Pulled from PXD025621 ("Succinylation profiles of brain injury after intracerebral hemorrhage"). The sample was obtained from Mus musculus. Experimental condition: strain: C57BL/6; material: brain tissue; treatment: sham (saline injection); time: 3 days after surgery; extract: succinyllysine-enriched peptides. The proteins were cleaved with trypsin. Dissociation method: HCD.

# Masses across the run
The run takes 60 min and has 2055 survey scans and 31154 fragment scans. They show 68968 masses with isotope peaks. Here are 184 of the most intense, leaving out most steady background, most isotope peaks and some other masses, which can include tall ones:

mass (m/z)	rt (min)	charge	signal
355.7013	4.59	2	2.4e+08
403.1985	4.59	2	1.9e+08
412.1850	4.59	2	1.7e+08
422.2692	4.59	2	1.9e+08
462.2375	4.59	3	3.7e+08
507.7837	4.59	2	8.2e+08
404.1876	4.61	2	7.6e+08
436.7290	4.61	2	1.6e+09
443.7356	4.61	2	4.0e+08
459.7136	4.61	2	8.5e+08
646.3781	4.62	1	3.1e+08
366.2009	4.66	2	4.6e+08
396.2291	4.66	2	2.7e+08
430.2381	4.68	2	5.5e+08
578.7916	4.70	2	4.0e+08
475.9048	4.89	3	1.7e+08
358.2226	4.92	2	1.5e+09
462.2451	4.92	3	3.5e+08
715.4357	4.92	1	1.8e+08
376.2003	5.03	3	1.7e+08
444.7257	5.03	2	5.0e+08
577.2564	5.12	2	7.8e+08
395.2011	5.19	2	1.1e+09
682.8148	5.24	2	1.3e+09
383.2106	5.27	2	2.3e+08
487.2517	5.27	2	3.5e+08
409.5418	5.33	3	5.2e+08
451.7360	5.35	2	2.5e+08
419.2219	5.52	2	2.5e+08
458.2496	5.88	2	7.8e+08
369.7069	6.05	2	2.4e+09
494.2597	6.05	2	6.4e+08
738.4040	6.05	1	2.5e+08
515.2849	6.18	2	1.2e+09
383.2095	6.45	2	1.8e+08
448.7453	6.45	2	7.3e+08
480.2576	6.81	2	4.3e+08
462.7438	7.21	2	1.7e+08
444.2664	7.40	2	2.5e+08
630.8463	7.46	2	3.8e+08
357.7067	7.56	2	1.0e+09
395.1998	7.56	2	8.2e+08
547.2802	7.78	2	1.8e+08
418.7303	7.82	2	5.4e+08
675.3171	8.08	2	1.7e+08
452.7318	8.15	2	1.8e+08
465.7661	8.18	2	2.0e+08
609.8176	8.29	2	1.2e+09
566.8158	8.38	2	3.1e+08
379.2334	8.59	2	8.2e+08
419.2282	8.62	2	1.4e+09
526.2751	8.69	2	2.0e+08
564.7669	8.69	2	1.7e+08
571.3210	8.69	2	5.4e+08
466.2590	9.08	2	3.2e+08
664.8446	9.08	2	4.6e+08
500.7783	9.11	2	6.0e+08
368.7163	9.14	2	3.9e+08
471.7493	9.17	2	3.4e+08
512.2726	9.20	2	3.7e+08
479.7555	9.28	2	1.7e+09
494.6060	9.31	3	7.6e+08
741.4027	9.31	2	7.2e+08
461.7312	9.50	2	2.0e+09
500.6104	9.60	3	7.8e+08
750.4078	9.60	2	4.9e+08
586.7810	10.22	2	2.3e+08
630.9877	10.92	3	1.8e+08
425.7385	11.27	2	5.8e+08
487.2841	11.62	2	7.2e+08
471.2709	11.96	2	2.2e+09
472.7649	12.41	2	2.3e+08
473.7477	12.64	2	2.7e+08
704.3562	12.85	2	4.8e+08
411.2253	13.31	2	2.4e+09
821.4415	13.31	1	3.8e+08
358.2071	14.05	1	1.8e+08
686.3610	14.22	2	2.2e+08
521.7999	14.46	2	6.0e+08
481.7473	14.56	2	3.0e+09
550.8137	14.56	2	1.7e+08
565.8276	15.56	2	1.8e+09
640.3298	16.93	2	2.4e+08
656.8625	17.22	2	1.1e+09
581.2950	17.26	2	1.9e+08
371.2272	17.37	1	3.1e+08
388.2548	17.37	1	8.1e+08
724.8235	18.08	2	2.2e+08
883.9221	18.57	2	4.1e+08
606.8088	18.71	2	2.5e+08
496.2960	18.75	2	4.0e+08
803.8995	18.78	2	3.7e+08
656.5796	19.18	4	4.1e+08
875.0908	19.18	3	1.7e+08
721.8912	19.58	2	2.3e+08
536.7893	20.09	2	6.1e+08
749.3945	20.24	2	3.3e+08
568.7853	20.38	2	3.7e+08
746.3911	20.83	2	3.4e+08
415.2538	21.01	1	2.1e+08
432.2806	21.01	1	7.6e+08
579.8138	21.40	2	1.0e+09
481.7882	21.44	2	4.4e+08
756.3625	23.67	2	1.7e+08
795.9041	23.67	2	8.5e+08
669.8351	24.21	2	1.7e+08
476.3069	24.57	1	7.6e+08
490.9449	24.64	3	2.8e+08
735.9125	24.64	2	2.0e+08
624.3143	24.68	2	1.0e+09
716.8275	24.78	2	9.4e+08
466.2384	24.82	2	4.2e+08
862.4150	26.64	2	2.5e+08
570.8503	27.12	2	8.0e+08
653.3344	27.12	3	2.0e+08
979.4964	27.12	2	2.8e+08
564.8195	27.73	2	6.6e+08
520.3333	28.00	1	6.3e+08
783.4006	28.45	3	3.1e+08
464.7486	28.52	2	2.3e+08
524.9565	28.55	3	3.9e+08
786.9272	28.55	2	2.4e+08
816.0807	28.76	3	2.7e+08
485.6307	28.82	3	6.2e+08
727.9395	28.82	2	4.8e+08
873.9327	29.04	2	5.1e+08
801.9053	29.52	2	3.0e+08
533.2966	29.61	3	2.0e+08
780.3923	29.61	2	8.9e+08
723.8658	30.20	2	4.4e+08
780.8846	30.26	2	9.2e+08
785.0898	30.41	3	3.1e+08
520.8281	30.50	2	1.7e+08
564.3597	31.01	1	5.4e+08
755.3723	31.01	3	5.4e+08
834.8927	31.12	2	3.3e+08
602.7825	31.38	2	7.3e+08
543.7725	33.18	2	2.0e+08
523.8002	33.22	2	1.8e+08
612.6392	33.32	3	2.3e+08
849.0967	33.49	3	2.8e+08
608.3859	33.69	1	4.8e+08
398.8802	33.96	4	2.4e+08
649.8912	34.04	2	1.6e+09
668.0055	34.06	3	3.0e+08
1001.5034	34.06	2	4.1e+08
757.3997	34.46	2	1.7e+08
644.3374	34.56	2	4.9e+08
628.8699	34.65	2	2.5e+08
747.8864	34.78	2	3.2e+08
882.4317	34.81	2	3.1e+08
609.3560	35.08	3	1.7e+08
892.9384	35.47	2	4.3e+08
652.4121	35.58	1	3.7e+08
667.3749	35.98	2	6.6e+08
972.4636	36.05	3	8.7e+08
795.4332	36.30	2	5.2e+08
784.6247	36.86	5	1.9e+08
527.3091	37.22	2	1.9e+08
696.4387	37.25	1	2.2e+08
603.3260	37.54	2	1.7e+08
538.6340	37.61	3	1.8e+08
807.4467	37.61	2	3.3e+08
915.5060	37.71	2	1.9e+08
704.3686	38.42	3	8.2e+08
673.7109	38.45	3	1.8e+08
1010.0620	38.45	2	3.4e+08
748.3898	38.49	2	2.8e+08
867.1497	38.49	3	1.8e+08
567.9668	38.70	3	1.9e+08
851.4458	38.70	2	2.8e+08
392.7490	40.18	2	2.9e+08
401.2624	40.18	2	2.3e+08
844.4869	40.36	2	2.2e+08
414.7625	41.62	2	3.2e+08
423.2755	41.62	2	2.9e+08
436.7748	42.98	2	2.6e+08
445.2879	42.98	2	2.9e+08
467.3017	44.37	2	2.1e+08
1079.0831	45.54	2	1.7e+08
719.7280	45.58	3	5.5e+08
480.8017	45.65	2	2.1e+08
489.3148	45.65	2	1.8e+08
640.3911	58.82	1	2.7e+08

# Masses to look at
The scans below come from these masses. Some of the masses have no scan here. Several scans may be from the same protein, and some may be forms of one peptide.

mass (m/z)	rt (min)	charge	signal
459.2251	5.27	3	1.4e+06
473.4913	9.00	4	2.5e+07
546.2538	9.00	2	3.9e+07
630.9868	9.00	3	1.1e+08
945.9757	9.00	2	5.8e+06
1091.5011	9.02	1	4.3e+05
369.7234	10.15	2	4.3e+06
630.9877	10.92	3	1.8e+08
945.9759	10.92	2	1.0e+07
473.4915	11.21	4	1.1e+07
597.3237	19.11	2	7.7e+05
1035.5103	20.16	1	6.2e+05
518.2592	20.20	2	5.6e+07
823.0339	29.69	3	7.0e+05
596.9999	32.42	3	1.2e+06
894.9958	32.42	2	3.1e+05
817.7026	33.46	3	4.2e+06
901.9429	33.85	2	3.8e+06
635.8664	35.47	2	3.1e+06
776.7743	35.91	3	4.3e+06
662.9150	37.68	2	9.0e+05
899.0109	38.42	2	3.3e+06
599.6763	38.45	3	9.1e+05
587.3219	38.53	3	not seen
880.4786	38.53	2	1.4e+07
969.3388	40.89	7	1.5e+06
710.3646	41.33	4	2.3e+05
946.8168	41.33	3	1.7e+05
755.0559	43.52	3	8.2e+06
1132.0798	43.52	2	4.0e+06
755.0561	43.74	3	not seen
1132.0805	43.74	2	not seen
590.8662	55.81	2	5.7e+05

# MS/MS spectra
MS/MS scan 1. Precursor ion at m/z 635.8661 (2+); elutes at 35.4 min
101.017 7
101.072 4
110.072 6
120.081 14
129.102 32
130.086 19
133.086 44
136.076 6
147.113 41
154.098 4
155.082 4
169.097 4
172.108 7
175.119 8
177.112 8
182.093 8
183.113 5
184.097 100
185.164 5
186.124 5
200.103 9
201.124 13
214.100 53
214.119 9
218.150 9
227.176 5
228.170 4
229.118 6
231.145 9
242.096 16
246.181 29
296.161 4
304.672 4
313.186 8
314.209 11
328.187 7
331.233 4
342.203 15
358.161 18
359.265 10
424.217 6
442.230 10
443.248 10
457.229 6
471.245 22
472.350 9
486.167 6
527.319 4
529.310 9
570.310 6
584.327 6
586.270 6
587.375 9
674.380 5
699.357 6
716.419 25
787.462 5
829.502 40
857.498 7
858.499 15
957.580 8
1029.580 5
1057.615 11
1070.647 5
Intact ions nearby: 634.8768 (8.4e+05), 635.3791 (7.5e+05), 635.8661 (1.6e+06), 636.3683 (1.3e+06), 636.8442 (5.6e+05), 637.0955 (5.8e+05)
Peaks accounted for: y1-H2O 129.102; y1-NH3 130.086; y1 147.113; a3 186.124; b3 214.119; y2-H2O 228.170; y2 246.181; int. DLI 342.203; int. LED 358.161; y3 359.265; b4-H2O 424.217; b4 442.230; int. K(succ)LE 471.245; y4 472.350; y8++ 529.310; int. VK(succ)LE 570.310; int. K(succ)LED 586.270; y5 587.375; y6 716.419; y7 829.502; y8 1057.615
Candidates:
1. GGVK(succ)LEDLIVK 90%
Protein: Acetyl-CoA acetyltransferase, mitochondrial (Acat1, Q8QZT1)

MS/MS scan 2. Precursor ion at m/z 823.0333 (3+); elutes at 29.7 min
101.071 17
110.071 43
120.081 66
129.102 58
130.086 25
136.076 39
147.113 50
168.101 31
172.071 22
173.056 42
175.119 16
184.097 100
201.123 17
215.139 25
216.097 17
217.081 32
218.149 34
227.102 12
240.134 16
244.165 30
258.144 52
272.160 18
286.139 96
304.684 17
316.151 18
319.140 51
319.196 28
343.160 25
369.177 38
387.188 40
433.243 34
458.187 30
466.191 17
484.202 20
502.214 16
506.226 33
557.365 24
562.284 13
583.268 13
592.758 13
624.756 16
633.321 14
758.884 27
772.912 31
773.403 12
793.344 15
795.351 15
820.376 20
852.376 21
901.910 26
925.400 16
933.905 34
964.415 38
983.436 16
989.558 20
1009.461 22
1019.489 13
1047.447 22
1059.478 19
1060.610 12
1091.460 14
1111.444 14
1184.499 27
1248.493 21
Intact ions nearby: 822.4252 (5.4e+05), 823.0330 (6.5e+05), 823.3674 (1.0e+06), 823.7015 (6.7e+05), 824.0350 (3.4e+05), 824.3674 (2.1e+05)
Peaks accounted for: imm(H) 110.071; y1-H2O 129.102; y1-NH3 130.086; imm(Y) 136.076; y1 147.113; int. GN 172.071; b2 173.056; y2-NH3 201.123; int. LT 215.139; int. NT 216.097; int. TD 217.081; y2 218.149; a3 258.144; int. GLT 272.160; b3 286.139; int. TDV 316.151; y3 319.196; int. NK(succ) 343.160; b4-H2O 369.177; b4 387.188; y4 433.243; b5-H2O 484.202; b5 502.214; int. YNK(succ) 506.226; y5 562.284; b6-H2O 583.268; y11-CH4SO++ 592.758; y11++ 624.756; y6 633.321; y7 793.344; y13++ 795.351; y14-CH4SO++ 820.376; y14++ 852.376; y15-CH4SO++ 901.910; y15-NH3++ 925.400; y15++ 933.905; y9 964.415; y16++ 983.436; y10-CH4SO 1047.447; y18-CH4SO++ 1059.478; y18++ 1091.460; y10 1111.444; y11 1248.493
Candidates:
1. DGLTDVYNK(succ)IHM(ox)GNC(cam)AENTAK 99%
Protein: Acetyl-CoA acetyltransferase, mitochondrial (Acat1, Q8QZT1)

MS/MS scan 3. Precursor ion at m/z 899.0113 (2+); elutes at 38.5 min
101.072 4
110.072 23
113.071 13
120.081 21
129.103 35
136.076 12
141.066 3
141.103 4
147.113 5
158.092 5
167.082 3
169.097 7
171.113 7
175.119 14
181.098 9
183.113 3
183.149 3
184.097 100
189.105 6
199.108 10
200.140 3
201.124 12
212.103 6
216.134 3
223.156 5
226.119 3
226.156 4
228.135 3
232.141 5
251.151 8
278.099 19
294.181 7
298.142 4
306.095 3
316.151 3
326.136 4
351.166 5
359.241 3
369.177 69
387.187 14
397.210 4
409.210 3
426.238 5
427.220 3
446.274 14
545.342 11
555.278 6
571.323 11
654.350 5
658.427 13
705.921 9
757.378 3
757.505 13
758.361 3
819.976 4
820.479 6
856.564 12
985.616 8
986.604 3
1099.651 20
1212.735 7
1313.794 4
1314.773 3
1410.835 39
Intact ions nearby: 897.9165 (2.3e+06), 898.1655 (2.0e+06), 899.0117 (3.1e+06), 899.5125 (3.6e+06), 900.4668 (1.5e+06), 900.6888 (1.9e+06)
Peaks accounted for: b2-H2O 141.066; y1-NH3 158.092; y1 175.119; y3 359.241; b3-H2O 369.177; b3 387.187; int. K(succ)PT-H2O 409.210; int. PTLN 426.238; int. K(succ)PT 427.220; y4 446.274; y5 545.342; int. PTLNE 555.278; int. PTLNEV 654.350; y6 658.427; y13++ 705.921; y14++ 819.976; y14++ 13C 820.479; y8 856.564; y9 985.616; y10 1099.651; y11 1212.735; y12 1313.794; y13 1410.835
Candidates:
1. ASK(succ)PTLNEVVIVSAIR 90%
Protein: Acetyl-CoA acetyltransferase, mitochondrial (Acat1, Q8QZT1)

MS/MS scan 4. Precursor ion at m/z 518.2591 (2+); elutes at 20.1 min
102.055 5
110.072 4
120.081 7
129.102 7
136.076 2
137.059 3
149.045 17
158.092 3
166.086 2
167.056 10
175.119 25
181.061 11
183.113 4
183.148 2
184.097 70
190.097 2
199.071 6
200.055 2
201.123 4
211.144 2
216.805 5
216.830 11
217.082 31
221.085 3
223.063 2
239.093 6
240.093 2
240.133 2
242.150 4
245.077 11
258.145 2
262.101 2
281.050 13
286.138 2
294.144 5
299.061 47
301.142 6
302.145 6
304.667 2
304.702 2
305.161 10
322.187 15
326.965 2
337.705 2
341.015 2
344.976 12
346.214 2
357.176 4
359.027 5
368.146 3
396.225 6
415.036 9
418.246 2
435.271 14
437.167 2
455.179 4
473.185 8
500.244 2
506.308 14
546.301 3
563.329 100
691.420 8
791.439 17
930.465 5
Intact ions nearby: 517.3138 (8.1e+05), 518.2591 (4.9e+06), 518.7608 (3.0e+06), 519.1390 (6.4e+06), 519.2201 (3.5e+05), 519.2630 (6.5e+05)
Peaks accounted for: imm(E) 102.055; imm(F) 120.081; y1-NH3 158.092; y1 175.119; a2 217.082; int. GAL 242.150; b2 245.077; int. K(succ)G-CO 258.145; int. K(succ)G 286.138; y2-NH3 305.161; y2 322.187; int. K(succ)GA 357.176; y6++ 396.225; y3-NH3 418.246; y3 435.271; b3-H2O 455.179; b3 473.185; y4 506.308; y5-NH3 546.301; y5 563.329; y6 791.439
Candidates:
1. DEK(succ)GALFR 99%
Protein: Acyl-coenzyme A thioesterase 2, mitochondrial (Acot2, Q9QYR9) (or a close relative)

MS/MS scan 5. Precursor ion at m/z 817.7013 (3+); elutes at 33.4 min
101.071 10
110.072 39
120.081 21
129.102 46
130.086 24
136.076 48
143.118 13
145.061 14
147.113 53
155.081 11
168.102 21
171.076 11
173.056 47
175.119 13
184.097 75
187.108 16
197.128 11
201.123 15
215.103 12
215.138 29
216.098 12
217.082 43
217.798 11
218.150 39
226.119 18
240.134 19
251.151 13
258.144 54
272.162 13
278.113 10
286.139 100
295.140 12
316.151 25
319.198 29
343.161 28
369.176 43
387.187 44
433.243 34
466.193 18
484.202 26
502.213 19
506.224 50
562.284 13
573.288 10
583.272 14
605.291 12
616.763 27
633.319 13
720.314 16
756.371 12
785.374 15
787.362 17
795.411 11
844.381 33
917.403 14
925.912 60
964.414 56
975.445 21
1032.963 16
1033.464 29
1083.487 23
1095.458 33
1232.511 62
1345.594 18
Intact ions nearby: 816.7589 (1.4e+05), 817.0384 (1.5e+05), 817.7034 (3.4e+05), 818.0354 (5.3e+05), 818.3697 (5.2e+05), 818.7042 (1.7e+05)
Relative to scan 2, the neutral mass is about 16.00 Da lighter. Shared peaks include scan 2's b5, y1, y2, y3, y4, y5, y6 and y9. Moved by the same mass, divided by the ion's charge: scan 2's y10 to 1095.458, y11 to 1232.511, y11++ to 616.763, y13++ to 787.362, y14++ to 844.381.
Peaks accounted for: imm(H) 110.072; y1-H2O 129.102; y1-NH3 130.086; imm(Y) 136.076; a2 145.061; y1 147.113; b2 173.056; int. DV-CO 187.108; int. LT-H2O 197.128; y2-NH3 201.123; int. DV 215.103; int. LT 215.138; int. NT 216.098; int. TD 217.082; y2 218.150; int. IH 251.151; a3 258.144; int. GLT 272.162; int. YN 278.113; b3 286.139; int. TDV 316.151; y3 319.198; int. NK(succ) 343.161; b4-H2O 369.176; b4 387.187; y4 433.243; b5-H2O 484.202; b5 502.213; int. YNK(succ) 506.224; y5 562.284; b6-H2O 583.272; int. VYNK(succ) 605.291; y11++ 616.763; y6 633.319; y13++ 787.362; y14++ 844.381; y15-NH3++ 917.403; y15++ 925.912; y9 964.414; y16++ 975.445; y17++ 1032.963; y17++ 13C 1033.464; y18++ 1083.487; y10 1095.458; y11 1232.511; y12 1345.594
Candidates:
1. DGLTDVYNK(succ)IHMGNC(cam)AENTAK 99%
Protein: Acetyl-CoA acetyltransferase, mitochondrial (Acat1, Q8QZT1)

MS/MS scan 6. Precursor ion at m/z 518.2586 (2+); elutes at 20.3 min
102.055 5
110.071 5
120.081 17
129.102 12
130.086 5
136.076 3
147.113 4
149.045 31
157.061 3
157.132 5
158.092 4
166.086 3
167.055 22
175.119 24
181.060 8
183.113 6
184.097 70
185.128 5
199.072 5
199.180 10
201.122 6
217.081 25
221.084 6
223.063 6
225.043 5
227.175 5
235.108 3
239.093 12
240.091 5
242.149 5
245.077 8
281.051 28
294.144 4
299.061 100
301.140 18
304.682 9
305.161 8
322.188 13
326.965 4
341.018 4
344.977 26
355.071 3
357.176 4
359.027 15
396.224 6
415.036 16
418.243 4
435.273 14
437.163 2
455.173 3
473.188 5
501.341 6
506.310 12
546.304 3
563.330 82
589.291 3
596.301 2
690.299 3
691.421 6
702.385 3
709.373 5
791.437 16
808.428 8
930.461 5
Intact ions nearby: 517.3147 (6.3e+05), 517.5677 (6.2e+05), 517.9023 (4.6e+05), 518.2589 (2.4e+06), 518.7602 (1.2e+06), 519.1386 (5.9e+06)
Same precursor as scan 4 and at about the same time. The peaks in common include that scan's b3, y1, y2, y3, y4, y5, y6 and y6++.
Peaks accounted for: imm(E) 102.055; imm(F) 120.081; y1-NH3 158.092; y1 175.119; a2 217.081; int. GAL 242.149; b2 245.077; y2-NH3 305.161; y2 322.188; int. K(succ)GA 357.176; y6++ 396.224; y3-NH3 418.243; y3 435.273; b3-H2O 455.173; b3 473.188; y4 506.310; y5-NH3 546.304; y5 563.330; y6 791.437
Candidates:
1. DEK(succ)GALFR 99%
Protein: Acyl-coenzyme A thioesterase 2, mitochondrial (Acot2, Q9QYR9) (or a close relative)

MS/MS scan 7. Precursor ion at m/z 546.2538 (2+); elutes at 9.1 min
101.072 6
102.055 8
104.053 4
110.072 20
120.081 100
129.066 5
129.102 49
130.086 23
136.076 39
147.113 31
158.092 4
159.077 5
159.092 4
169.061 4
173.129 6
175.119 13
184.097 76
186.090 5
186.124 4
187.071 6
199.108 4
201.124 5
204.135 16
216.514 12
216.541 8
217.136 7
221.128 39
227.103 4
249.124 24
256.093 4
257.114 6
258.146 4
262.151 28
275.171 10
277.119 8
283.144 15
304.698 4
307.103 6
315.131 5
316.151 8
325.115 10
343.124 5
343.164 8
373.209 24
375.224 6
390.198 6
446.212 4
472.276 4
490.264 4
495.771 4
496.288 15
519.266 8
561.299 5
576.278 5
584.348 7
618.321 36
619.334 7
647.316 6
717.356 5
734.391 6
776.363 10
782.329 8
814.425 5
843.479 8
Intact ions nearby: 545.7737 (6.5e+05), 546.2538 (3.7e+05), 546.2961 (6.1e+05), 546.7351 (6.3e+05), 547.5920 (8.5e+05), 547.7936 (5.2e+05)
Peaks accounted for: imm(E) 102.055; y1-H2O 129.102; y1-NH3 130.086; y1 147.113; imm(W) 159.092; y2-H2O 186.124; y2 204.135; y3-NH3 258.146; y3 275.171; b2 316.151; y4 390.198; y5 576.278; y6 647.316; y7 776.363
Candidates:
1. SK(succ)EAWDAGK 90%
Protein: Acetyl-CoA acetyltransferase, mitochondrial (Acat1, Q8QZT1)

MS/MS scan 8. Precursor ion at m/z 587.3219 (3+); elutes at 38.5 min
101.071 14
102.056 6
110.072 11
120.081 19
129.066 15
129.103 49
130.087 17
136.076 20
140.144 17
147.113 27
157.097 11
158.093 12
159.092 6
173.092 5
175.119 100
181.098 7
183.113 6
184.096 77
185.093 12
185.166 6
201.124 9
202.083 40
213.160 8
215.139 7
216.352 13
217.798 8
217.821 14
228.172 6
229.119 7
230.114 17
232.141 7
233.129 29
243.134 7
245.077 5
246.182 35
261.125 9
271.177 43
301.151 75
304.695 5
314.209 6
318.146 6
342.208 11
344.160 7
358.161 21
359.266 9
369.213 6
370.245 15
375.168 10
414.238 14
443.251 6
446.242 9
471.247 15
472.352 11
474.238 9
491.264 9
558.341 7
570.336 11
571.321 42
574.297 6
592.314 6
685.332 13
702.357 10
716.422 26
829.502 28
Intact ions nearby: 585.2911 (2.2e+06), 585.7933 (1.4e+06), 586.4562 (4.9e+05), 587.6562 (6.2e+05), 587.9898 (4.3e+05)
Relative to scan 1, this peptide measures about 489.23 Da heavier. Shared peaks include that scan's y1, y2, y3, y4, y6 and y7.
Peaks accounted for: a2 101.071; imm(E) 102.056; b2 129.066; y1-H2O 129.103; y1-NH3 130.087; imm(Y) 136.076; y1 147.113; y2-H2O 228.172; b3 230.114; y2 246.182; int. PYG 318.146; int. LED 358.161; y3 359.266; int. PYGG 375.168; int. K(succ)LE 471.247; y4 472.352; int. PYGGV 474.238; y9-NH3++ 570.336; b8-H2O 685.332; y6 716.422; y7 829.502
Candidates:
1. GATPYGGVK(succ)LEDLIVK 99%
Protein: Acetyl-CoA acetyltransferase, mitochondrial (Acat1, Q8QZT1)

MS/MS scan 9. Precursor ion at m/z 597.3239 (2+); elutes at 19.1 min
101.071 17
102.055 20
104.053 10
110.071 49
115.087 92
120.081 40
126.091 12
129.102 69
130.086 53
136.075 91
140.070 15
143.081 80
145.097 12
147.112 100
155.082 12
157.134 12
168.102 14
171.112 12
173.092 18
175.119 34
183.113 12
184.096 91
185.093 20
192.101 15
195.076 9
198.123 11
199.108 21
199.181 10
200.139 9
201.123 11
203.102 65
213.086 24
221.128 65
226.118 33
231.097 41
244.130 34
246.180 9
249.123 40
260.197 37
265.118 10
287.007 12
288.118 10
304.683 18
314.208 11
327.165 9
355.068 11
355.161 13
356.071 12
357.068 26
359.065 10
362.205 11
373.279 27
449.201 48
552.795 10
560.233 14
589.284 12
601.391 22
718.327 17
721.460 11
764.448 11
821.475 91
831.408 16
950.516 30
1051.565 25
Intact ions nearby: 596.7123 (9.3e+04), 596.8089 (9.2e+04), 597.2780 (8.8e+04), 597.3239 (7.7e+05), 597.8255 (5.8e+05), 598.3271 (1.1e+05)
Peaks accounted for: imm(E) 102.055; a2 115.087; y1-H2O 129.102; y1-NH3 130.086; imm(Y) 136.075; b2 143.081; int. AT-CO 145.097; y1 147.112; int. AT-H2O 155.082; int. AT 173.092; int. TE-CO 203.102; int. TE-H2O 213.086; b3-H2O 226.118; int. TE 231.097; b3 244.130; y2 260.197; int. TEG 288.118; b4-H2O 355.161; y3 373.279; int. GYK(succ) 449.201; y9-H2O++ 552.795; y4 601.391; y5 764.448; y6 821.475; y7 950.516; y8 1051.565
Candidates:
1. AATEGYK(succ)ILK 99%
Protein: Isoaspartyl peptidase/L-asparaginase (Asrgl1, Q8C0M9)

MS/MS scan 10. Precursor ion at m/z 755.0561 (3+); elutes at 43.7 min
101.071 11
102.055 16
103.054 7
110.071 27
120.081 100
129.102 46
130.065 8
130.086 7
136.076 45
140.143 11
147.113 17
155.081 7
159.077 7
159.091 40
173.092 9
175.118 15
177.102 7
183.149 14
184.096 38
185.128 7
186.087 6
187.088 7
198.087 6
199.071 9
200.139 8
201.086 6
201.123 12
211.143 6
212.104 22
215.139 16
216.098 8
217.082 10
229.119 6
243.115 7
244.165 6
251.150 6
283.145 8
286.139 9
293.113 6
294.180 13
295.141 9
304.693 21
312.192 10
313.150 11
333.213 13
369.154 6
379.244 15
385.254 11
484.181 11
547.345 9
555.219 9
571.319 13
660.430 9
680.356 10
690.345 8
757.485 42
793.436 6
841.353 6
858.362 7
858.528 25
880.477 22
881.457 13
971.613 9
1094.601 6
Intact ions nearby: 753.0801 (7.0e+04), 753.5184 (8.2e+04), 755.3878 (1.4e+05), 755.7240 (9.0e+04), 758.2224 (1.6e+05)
Peaks accounted for: a1 102.055; imm(F) 120.081; y1-H2O 129.102; y1-NH3 130.086; y1 147.113; int. AS 159.077; imm(W) 159.091; a2 173.092; int. PI-CO 183.149; int. SE-H2O 199.071; b2 201.086; int. IS 201.123; int. PI 211.143; y4-NH3++ 215.139; int. SE 217.082; int. GK(succ) 286.139; int. ITP-H2O 294.180; int. ITP 312.192; y3 333.213; b3-H2O 369.154; y7++ 379.244; b4-H2O 484.181; y5 547.345; b5-H2O 555.219; y6 660.430; y7 757.485; b7 858.362; y8 858.528; y9 971.613
Candidates:
1. EAWDAGK(succ)FASEITPITISVK 90%
Protein: Acetyl-CoA acetyltransferase, mitochondrial (Acat1, Q8QZT1)

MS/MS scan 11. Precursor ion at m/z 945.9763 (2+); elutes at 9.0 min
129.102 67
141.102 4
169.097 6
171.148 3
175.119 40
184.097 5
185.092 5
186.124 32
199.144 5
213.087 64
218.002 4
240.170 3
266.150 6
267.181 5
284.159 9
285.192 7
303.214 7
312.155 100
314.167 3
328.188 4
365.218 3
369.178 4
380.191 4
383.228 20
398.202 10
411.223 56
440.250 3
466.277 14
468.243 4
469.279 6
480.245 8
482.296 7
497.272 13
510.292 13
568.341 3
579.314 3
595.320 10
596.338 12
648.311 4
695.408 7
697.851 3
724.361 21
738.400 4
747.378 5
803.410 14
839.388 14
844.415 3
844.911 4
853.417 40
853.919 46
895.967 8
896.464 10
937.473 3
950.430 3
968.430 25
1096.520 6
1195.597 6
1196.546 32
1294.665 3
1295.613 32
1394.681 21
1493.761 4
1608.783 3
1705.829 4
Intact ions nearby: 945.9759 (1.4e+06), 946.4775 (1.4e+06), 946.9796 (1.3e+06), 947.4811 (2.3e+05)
Peaks accounted for: b2-NH3 169.097; int. VV-CO 171.148; y1 175.119; int. PD-CO 185.092; b2 186.124; int. VV 199.144; int. PD 213.087; b3-NH3 266.150; y2 303.214; int. PDV 312.155; int. VK(succ) 328.188; b4-H2O 380.191; b4 398.202; int. PDVV 411.223; int. KPDV 440.250; y3 466.277; a5 469.279; b5-NH3 480.245; b5 497.272; int. PDVVV 510.292; b6-NH3 579.314; y4 595.320; b6 596.338; y9++ 648.311; b7 695.408; y5 724.361; int. PDVVVK(succ) 738.400; y11++ 747.378; y6 839.388; y13-H2O++ 844.415; y13-NH3++ 844.911; y13++ 853.417; y13++ 13C 853.919; y7-H2O 950.430; y7 968.430; y8 1196.546; y9 1295.613; y10 1394.681; y11 1493.761; y12 1608.783; y13 1705.829
Candidates:
1. GKPDVVVK(succ)EDEEYKR 99%
Protein: Acetyl-CoA acetyltransferase, mitochondrial (Acat1, Q8QZT1)

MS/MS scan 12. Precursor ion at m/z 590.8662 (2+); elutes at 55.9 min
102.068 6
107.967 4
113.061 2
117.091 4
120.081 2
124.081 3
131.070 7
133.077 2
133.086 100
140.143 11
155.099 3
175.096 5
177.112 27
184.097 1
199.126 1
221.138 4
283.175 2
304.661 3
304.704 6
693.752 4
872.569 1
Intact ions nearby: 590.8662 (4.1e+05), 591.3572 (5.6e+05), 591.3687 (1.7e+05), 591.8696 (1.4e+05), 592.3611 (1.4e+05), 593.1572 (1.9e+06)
Peaks accounted for: no ion series assigned
Candidates: unknown

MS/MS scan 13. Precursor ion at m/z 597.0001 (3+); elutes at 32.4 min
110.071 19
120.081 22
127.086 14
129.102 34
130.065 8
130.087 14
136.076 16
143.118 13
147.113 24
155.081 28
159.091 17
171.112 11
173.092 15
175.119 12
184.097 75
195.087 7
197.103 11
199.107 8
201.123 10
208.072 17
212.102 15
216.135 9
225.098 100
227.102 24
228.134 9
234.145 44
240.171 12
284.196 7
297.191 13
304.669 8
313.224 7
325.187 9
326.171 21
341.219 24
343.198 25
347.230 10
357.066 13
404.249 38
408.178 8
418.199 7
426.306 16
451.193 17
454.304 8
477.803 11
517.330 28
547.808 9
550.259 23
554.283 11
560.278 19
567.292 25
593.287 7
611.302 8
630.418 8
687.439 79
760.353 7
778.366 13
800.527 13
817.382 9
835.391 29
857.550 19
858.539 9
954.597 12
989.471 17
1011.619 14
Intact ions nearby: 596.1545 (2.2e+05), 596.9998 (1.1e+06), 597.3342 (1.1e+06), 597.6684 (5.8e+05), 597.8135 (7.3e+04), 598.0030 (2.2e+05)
Peaks accounted for: imm(H) 110.071; int. GP-CO 127.086; y1-H2O 129.102; y1-NH3 130.087; int. GI-CO 143.118; y1 147.113; int. GP 155.081; int. GI 171.112; a2 197.103; int. PE-CO 199.107; int. IS 201.123; int. GPG 212.102; y2-H2O 216.135; b2 225.098; int. PE 227.102; int. GIG 228.134; y2 234.145; int. IGL 284.196; int. GPGI 325.187; int. PEV 326.171; int. GIGL 341.219; y3 347.230; y4 404.249; b7++ 418.199; b4 451.193; y10++ 477.803; y5 517.330; b5 550.259; int. PEVK(succ) 554.283; int. PEVK(succ)G 611.302; y6 630.418; y7 687.439; b6 778.366; y8 800.527; b7-H2O 817.382; b7 835.391; y9 857.550; y10 954.597; b9 989.471; y11 1011.619
Candidates:
1. SHPEVK(succ)GPGIGLLGISK 99%
Protein: Acyl-coenzyme A thioesterase 2, mitochondrial (Acot2, Q9QYR9) (or a close relative)

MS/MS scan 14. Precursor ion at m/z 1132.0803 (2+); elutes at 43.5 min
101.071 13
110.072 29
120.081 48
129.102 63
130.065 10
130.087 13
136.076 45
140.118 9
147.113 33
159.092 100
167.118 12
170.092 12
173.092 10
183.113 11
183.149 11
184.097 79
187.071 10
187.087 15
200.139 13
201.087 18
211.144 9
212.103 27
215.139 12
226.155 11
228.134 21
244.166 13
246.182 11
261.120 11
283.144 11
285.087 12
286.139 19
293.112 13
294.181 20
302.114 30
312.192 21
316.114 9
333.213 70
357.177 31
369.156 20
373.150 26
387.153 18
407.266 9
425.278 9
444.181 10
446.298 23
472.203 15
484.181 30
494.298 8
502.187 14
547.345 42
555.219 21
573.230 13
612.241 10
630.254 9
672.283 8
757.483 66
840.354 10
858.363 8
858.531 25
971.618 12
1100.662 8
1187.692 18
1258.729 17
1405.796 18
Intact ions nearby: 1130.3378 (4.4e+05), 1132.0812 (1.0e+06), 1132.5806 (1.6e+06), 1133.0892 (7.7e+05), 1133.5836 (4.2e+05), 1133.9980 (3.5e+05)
The same neutral mass as scan 10, at another charge and at about the same time. The peaks in common include that scan's b2, b7, y1, y3, y5, y7, y8 and y9.
Peaks accounted for: imm(F) 120.081; y1-H2O 129.102; y1-NH3 130.087; y1 147.113; imm(W) 159.092; a2 173.092; int. PI-CO 183.149; int. DA 187.071; b2 201.087; int. PI 211.144; int. IT 215.139; y2 246.182; int. GK(succ) 286.139; int. ITP-H2O 294.181; int. WD 302.114; int. ITP 312.192; y3 333.213; int. AGK(succ) 357.177; b3-H2O 369.156; int. AWD 373.150; int. ITPI 425.278; y4 446.298; int. DAGK(succ) 472.203; b4-H2O 484.181; y5 547.345; b5-H2O 555.219; b5 573.230; b6-H2O 612.241; b6 630.254; y7 757.483; b7-H2O 840.354; b7 858.363; y8 858.531; y9 971.618; y10 1100.662; y11 1187.692; y12 1258.729; y13 1405.796
Candidates:
1. EAWDAGK(succ)FASEITPITISVK 99%
Protein: Acetyl-CoA acetyltransferase, mitochondrial (Acat1, Q8QZT1)

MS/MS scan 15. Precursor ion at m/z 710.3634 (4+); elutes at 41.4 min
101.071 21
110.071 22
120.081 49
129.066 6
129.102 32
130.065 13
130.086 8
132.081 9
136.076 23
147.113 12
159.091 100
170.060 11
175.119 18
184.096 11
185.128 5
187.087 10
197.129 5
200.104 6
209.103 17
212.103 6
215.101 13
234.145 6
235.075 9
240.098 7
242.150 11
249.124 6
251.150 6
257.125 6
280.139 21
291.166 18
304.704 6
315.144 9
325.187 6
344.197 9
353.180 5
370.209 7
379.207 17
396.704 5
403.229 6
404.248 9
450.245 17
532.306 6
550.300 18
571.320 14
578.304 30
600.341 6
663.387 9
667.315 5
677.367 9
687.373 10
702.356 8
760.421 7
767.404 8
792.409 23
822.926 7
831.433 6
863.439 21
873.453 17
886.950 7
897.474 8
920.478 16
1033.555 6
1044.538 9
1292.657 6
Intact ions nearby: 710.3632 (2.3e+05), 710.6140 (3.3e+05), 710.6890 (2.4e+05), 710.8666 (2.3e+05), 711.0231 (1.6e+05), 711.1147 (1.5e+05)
Peaks accounted for: imm(Q) 101.071; imm(H) 110.071; imm(F) 120.081; y1-H2O 129.102; y1-NH3 130.086; y1 147.113; imm(W) 159.091; int. AQ 200.104; b2 209.103; int. VD 215.101; y2 234.145; int. QL 242.150; int. TF 249.124; int. QQ 257.125; b3 280.139; y3 291.166; int. WQ 315.144; int. QQL 370.209; b4 379.207; b8++ 396.704; y4 404.248; b5 450.245; y5 532.306; b6 578.304; b7 677.367; y11-NH3++ 702.356; y6 760.421; y12++ 767.404; y13-NH3++ 822.926; y13++ 831.433; b9 863.439; y14-NH3++ 886.950; y7 897.474; y8 1044.538; y10 1292.657
Candidates:
1. AHAVAQVDAWQQLQTFFHK(succ)QLGSK 99%
Protein: Acyl-coenzyme A thioesterase 2, mitochondrial (Acot2, Q9QYR9)

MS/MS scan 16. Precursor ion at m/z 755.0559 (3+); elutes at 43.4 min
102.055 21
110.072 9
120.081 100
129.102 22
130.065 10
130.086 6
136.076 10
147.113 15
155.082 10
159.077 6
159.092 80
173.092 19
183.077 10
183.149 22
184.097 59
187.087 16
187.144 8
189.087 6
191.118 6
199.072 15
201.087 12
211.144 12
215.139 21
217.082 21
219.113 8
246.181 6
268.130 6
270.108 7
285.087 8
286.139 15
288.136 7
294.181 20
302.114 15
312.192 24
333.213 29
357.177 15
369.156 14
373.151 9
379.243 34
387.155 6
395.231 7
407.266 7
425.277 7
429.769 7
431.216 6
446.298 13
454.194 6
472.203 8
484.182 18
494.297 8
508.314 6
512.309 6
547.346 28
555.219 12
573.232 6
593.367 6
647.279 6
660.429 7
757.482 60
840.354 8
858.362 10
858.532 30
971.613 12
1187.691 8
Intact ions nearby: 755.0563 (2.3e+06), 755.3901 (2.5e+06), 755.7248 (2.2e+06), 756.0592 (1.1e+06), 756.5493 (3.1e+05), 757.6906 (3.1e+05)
The same neutral mass as scan 14, in a different charge state and at about the same time. The peaks in common include scan 14's y2, y3, y4, y5, y7, y8, y9 and y11.
Peaks accounted for: a1 102.055; imm(F) 120.081; y1-H2O 129.102; y1-NH3 130.086; y1 147.113; int. AS 159.077; imm(W) 159.092; a2 173.092; b2-H2O 183.077; int. PI-CO 183.149; int. SE-CO 189.087; int. FA-CO 191.118; int. SE-H2O 199.072; b2 201.087; int. PI 211.144; y4-NH3++ 215.139; int. SE 217.082; int. FA 219.113; y2 246.181; int. GK(succ) 286.139; int. ITP-H2O 294.181; int. WD 302.114; int. ITP 312.192; y3 333.213; int. AGK(succ) 357.177; b3-H2O 369.156; int. AWD 373.151; y7++ 379.243; int. ITPI 425.277; y8++ 429.769; int. SEIT 431.216; y4 446.298; int. DAGK(succ) 472.203; b4-H2O 484.182; int. PITIS 512.309; y5 547.346; b5-H2O 555.219; b5 573.232; y6 660.429; y7 757.482; b7-H2O 840.354; b7 858.362; y8 858.532; y9 971.613; y11 1187.691
Candidates:
1. EAWDAGK(succ)FASEITPITISVK 99%
Protein: Acetyl-CoA acetyltransferase, mitochondrial (Acat1, Q8QZT1)

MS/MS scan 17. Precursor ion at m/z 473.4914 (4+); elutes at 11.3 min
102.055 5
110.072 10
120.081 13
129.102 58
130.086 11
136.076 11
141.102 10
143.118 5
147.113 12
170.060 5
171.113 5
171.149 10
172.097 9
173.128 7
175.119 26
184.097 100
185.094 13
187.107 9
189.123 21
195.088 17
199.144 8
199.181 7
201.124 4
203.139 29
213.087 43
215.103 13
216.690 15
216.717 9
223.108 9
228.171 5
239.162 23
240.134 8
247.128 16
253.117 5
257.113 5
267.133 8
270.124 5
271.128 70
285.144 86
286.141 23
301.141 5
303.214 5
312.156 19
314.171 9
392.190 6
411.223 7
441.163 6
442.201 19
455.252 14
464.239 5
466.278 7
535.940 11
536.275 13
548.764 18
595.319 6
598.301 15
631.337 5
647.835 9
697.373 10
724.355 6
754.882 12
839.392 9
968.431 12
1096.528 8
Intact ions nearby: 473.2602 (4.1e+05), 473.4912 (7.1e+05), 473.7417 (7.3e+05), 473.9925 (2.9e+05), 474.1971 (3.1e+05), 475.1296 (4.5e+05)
Same neutral mass as scan 11, at another charge, but 2 min later. A modification may sit on another residue here, which would move the fragments between the two sites. Recurring here: scan 11's y1, y2, y3, y4, y5, y6 and y7.
Peaks accounted for: imm(E) 102.055; imm(Y) 136.076; y1 175.119; b2 286.141; y2 303.214; y3 466.278; y13+++ 535.940; y13+++ 13C 536.275; y8++ 548.764; y4 595.319; y9++ 598.301; y10++ 647.835; y11++ 697.373; y5 724.355; y12++ 754.882; y6 839.392; y7 968.431; y8 1096.528
Candidates:
1. GK(succ)PDVVVKEDEEYKR 99%
Protein: Acetyl-CoA acetyltransferase, mitochondrial (Acat1, Q8QZT1)

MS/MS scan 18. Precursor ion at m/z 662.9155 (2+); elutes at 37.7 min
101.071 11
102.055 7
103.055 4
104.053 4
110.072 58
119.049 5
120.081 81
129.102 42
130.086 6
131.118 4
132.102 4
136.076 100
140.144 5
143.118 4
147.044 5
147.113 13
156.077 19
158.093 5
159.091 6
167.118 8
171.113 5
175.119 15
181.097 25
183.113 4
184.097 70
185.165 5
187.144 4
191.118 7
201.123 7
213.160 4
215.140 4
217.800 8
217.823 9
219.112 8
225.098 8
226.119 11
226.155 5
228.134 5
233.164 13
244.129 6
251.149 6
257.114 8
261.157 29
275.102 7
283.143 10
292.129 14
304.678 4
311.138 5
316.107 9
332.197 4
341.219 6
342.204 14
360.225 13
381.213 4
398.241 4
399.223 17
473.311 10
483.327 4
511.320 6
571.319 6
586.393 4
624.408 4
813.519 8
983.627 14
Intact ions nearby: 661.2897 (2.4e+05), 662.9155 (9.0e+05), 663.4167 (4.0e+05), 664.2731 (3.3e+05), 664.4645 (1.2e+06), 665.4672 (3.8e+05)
Peaks accounted for: y1-H2O 129.102; y1-NH3 130.086; y1 147.113; y2-NH3 244.129; y2 261.157; b6-H2O++ 304.678; b2 342.204; y3 360.225; b3-H2O 381.213; b3 399.223; y4 473.311; y5 586.393; y8 813.519; y10 983.627
Candidates:
1. LK(succ)GLGGLILVNK 99%
Protein: Isoaspartyl peptidase/L-asparaginase (Asrgl1, Q8C0M9)

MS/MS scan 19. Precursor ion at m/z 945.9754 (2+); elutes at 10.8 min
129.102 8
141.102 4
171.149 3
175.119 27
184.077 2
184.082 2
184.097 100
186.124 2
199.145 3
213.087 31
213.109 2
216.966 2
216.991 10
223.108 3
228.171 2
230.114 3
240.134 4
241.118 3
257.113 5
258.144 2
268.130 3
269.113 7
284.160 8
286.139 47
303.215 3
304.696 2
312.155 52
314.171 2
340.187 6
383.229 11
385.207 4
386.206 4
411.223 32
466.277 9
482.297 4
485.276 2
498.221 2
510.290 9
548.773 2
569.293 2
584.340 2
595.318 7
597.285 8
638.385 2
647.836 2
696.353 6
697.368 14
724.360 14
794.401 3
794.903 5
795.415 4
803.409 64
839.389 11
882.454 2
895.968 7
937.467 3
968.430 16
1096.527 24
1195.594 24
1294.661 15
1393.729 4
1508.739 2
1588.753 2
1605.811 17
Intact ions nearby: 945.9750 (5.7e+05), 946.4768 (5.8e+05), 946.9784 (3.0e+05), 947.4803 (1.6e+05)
Same neutral mass as scan 17, in a different charge state. Shared peaks include scan 17's y3, y4, y5, y6, y7, y8, y10++ and y11++.
Peaks accounted for: int. VV-CO 171.149; y1 175.119; int. VV 199.145; int. PD 213.087; int. VK 228.171; a2 258.144; b2-H2O 268.130; b2-NH3 269.113; b2 286.139; y2 303.215; int. PDV 312.155; int. DVV 314.171; int. PDVV 411.223; y3 466.277; b4 498.221; int. PDVVV 510.290; a5 569.293; y4 595.318; b5 597.285; int. PDVVVK 638.385; y10++ 647.836; b6 696.353; y11++ 697.368; y5 724.360; y13-H2O++ 794.401; y13-H2O++ 13C 794.903; y13++ 803.409; y6 839.389; prec-NH3++ 937.467; y7 968.430; y8 1096.527; y9 1195.594; y10 1294.661; y11 1393.729; y13 1605.811
Candidates:
1. GK(succ)PDVVVKEDEEYKR 99%
Protein: Acetyl-CoA acetyltransferase, mitochondrial (Acat1, Q8QZT1)

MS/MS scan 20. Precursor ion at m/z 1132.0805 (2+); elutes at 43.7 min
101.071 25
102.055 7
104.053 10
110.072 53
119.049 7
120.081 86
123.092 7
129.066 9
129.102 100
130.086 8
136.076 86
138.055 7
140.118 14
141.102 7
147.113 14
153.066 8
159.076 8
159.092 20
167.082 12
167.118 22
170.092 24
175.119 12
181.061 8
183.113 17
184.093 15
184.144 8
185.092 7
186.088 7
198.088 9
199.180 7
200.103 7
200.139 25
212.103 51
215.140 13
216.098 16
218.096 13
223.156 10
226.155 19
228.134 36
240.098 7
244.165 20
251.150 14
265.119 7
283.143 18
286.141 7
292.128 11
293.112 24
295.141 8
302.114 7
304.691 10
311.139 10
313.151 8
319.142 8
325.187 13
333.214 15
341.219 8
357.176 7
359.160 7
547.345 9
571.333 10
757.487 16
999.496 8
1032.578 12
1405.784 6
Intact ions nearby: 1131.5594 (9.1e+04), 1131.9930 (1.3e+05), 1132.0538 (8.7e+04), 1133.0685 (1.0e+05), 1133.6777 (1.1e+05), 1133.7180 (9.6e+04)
The same neutral mass as scan 10, at another charge and at about the same time. Shared peaks include that scan's y1, y3, y5 and y7.
Peaks accounted for: a1 102.055; imm(F) 120.081; y1-H2O 129.102; y1-NH3 130.086; y1 147.113; imm(W) 159.092; y3 333.214; y5 547.345; y7 757.487; y13 1405.784
Candidates:
1. EAWDAGK(succ)FASEITPITISVK 90%
Protein: Acetyl-CoA acetyltransferase, mitochondrial (Acat1, Q8QZT1)

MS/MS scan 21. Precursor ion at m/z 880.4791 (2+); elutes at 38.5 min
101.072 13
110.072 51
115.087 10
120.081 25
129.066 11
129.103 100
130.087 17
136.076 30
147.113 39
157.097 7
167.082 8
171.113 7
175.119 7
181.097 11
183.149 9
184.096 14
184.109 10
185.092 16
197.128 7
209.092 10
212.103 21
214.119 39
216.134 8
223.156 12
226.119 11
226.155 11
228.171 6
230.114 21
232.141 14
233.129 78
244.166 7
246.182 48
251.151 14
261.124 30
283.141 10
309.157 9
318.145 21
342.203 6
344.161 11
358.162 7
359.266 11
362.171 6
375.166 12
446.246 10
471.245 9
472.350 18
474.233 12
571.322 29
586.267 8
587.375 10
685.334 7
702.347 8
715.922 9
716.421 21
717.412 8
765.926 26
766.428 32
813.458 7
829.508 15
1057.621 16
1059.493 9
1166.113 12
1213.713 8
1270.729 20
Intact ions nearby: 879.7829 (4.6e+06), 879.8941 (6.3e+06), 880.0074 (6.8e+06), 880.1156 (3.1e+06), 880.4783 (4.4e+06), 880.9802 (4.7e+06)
The same neutral mass as scan 8, in a different charge state and at about the same time. Shared peaks include scan 8's b2, b3, y1, y2, y3, y4, y6 and y7.
Peaks accounted for: a2 101.072; b2 129.066; y1-H2O 129.103; y1-NH3 130.087; imm(Y) 136.076; y1 147.113; b3-H2O 212.103; int. GGV 214.119; y2-H2O 228.171; b3 230.114; y2 246.182; b4-H2O 309.157; int. PYG 318.145; int. DLI 342.203; int. TPY-H2O 344.161; int. LED 358.162; y3 359.266; int. TPY 362.171; int. PYGG 375.166; int. K(succ)LE 471.245; y4 472.350; int. PYGGV 474.233; b7-H2O 586.267; y5 587.375; b8-H2O 685.334; int. PYGGVK(succ) 702.347; y6 716.421; y13++ 765.926; y13++ 13C 766.428; y7 829.508; y8 1057.621; y10 1213.713; y11 1270.729
Candidates:
1. GATPYGGVK(succ)LEDLIVK 99%
Protein: Acetyl-CoA acetyltransferase, mitochondrial (Acat1, Q8QZT1)

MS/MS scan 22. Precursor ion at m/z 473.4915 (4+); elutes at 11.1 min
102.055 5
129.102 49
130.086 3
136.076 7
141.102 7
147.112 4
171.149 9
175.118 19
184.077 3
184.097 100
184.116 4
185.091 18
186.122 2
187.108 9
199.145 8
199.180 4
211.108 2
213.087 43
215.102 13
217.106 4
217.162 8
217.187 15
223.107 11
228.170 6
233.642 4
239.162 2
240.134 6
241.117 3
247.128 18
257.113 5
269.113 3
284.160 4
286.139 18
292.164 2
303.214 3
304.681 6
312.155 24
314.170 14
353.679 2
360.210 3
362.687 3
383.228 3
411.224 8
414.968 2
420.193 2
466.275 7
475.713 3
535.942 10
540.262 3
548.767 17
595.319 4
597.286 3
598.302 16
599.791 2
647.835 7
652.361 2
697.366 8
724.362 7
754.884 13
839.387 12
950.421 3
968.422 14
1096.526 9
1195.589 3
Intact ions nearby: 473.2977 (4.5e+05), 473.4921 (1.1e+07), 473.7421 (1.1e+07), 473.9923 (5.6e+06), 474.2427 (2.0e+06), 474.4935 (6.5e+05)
The same precursor as scan 17 and at about the same time. Shared peaks include scan 17's y7, y8, y8++, y9++, y10++, y11++, y12++ and y13+++.
Peaks accounted for: imm(E) 102.055; imm(Y) 136.076; y1 175.118; y3++ 233.642; b2-NH3 269.113; b2 286.139; y2 303.214; int. PDV 312.155; int. DVV 314.170; y5-H2O++ 353.679; y5++ 362.687; int. PDVV 411.224; y6++ 420.193; y3 466.275; y7-H2O++ 475.713; y13+++ 535.942; int. K(succ)PDV 540.262; y8++ 548.767; y4 595.319; b5 597.286; y9++ 598.302; y10++ 647.835; y11++ 697.366; y5 724.362; y12++ 754.884; y6 839.387; y7-H2O 950.421; y7 968.422; y8 1096.526; y9 1195.589
Candidates:
1. GK(succ)PDVVVKEDEEYKR 99%
Protein: Acetyl-CoA acetyltransferase, mitochondrial (Acat1, Q8QZT1)

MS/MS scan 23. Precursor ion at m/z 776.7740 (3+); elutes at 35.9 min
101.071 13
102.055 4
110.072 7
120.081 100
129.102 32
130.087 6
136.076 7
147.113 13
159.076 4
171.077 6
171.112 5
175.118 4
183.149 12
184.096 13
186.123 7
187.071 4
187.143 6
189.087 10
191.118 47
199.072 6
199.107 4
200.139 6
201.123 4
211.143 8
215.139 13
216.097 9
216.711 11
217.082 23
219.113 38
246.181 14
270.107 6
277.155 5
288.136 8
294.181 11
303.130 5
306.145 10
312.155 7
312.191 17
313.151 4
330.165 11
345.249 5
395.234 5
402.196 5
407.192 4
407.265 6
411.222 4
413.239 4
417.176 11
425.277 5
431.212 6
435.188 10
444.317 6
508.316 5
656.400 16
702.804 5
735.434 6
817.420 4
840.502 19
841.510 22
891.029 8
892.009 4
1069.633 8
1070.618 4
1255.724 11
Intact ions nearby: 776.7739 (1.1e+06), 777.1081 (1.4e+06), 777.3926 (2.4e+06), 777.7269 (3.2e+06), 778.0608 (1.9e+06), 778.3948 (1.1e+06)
Peaks accounted for: imm(E) 102.055; imm(F) 120.081; y1-H2O 129.102; y1-NH3 130.087; y1 147.113; int. AS 159.076; int. TP-CO 171.112; int. PI-CO 183.149; int. GK 186.123; int. IT-CO 187.143; int. SE-CO 189.087; a2 191.118; int. SE-H2O 199.072; int. TP 199.107; int. IS 201.123; int. PI 211.143; int. IT 215.139; int. SE 217.082; b2 219.113; y2 246.181; b3-H2O 288.136; int. ITP-H2O 294.181; b3 306.145; int. PDV 312.155; int. ITP 312.191; int. SEI 330.165; y3 345.249; a4 407.192; int. PDVV 411.222; int. TPIT 413.239; b4-H2O 417.176; int. ITPI 425.277; int. SEIT 431.212; b4 435.188; y4 444.317; y6 656.400; y13++ 735.434; y15++ 840.502; y8 841.510; y16++ 891.029; y9 1069.633; y11 1255.724
Candidates:
1. FASEITPITISVK(succ)GKPDVVVK 95%
Protein: Acetyl-CoA acetyltransferase, mitochondrial (Acat1, Q8QZT1)

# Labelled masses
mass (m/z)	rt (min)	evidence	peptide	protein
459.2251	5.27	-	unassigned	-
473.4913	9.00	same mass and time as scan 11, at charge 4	GKPDVVVK(succ)EDEEYKR	Acat1
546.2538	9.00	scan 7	SK(succ)EAWDAGK	Acat1
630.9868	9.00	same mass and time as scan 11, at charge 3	GKPDVVVK(succ)EDEEYKR	Acat1
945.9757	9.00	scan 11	GKPDVVVK(succ)EDEEYKR	Acat1
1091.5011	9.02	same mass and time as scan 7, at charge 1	SK(succ)EAWDAGK	Acat1
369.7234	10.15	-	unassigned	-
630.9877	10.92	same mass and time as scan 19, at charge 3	GK(succ)PDVVVKEDEEYKR	Acat1
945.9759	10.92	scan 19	GK(succ)PDVVVKEDEEYKR	Acat1
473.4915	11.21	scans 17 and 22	GK(succ)PDVVVKEDEEYKR	Acat1
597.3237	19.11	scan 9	AATEGYK(succ)ILK	Asrgl1
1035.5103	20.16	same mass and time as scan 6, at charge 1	DEK(succ)GALFR	Acot2 (or a close relative)
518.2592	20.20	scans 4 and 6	DEK(succ)GALFR	Acot2 (or a close relative)
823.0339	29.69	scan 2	DGLTDVYNK(succ)IHM(ox)GNC(cam)AENTAK	Acat1
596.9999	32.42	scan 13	SHPEVK(succ)GPGIGLLGISK	Acot2 (or a close relative)
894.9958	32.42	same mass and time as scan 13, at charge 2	SHPEVK(succ)GPGIGLLGISK	Acot2 (or a close relative)
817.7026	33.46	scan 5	DGLTDVYNK(succ)IHMGNC(cam)AENTAK	Acat1
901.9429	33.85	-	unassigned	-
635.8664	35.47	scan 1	GGVK(succ)LEDLIVK	Acat1
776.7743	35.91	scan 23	FASEITPITISVK(succ)GKPDVVVK	Acat1
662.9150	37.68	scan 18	LK(succ)GLGGLILVNK	Asrgl1
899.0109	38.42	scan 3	ASK(succ)PTLNEVVIVSAIR	Acat1
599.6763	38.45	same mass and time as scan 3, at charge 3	ASK(succ)PTLNEVVIVSAIR	Acat1
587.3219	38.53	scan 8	GATPYGGVK(succ)LEDLIVK	Acat1
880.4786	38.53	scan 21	GATPYGGVK(succ)LEDLIVK	Acat1
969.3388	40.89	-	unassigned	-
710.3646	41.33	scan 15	AHAVAQVDAWQQLQTFFHK(succ)QLGSK	Acot2
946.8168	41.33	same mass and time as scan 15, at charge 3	AHAVAQVDAWQQLQTFFHK(succ)QLGSK	Acot2
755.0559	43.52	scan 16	EAWDAGK(succ)FASEITPITISVK	Acat1
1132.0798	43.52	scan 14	EAWDAGK(succ)FASEITPITISVK	Acat1
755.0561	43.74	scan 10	EAWDAGK(succ)FASEITPITISVK	Acat1
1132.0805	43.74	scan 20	EAWDAGK(succ)FASEITPITISVK	Acat1
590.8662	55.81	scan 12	unassigned	-

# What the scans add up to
- Scans 1, 2, 3, 5, 7, 8, 10, 11, 14, 16, 17, 19, 20, 21, 22 and 23: 8 peptides of Acetyl-CoA acetyltransferase, mitochondrial (Acat1, Q8QZT1). These scans cover residues 31-46, 163-199 and 219-255 of its 424 residues.
- Scans 4, 6, 13 and 15: 3 peptides of Acyl-coenzyme A thioesterase 2, mitochondrial (Acot2, Q9QYR9). These scans cover residues 81-88, 258-274 and 429-452 of its 453 residues. 2 of the peptides could also come from a close relative.
- Scans 9 and 18: 2 peptides of Isoaspartyl peptidase/L-asparaginase (Asrgl1, Q8C0M9). These scans cover residues 47-56 and 276-287 of its 326 residues.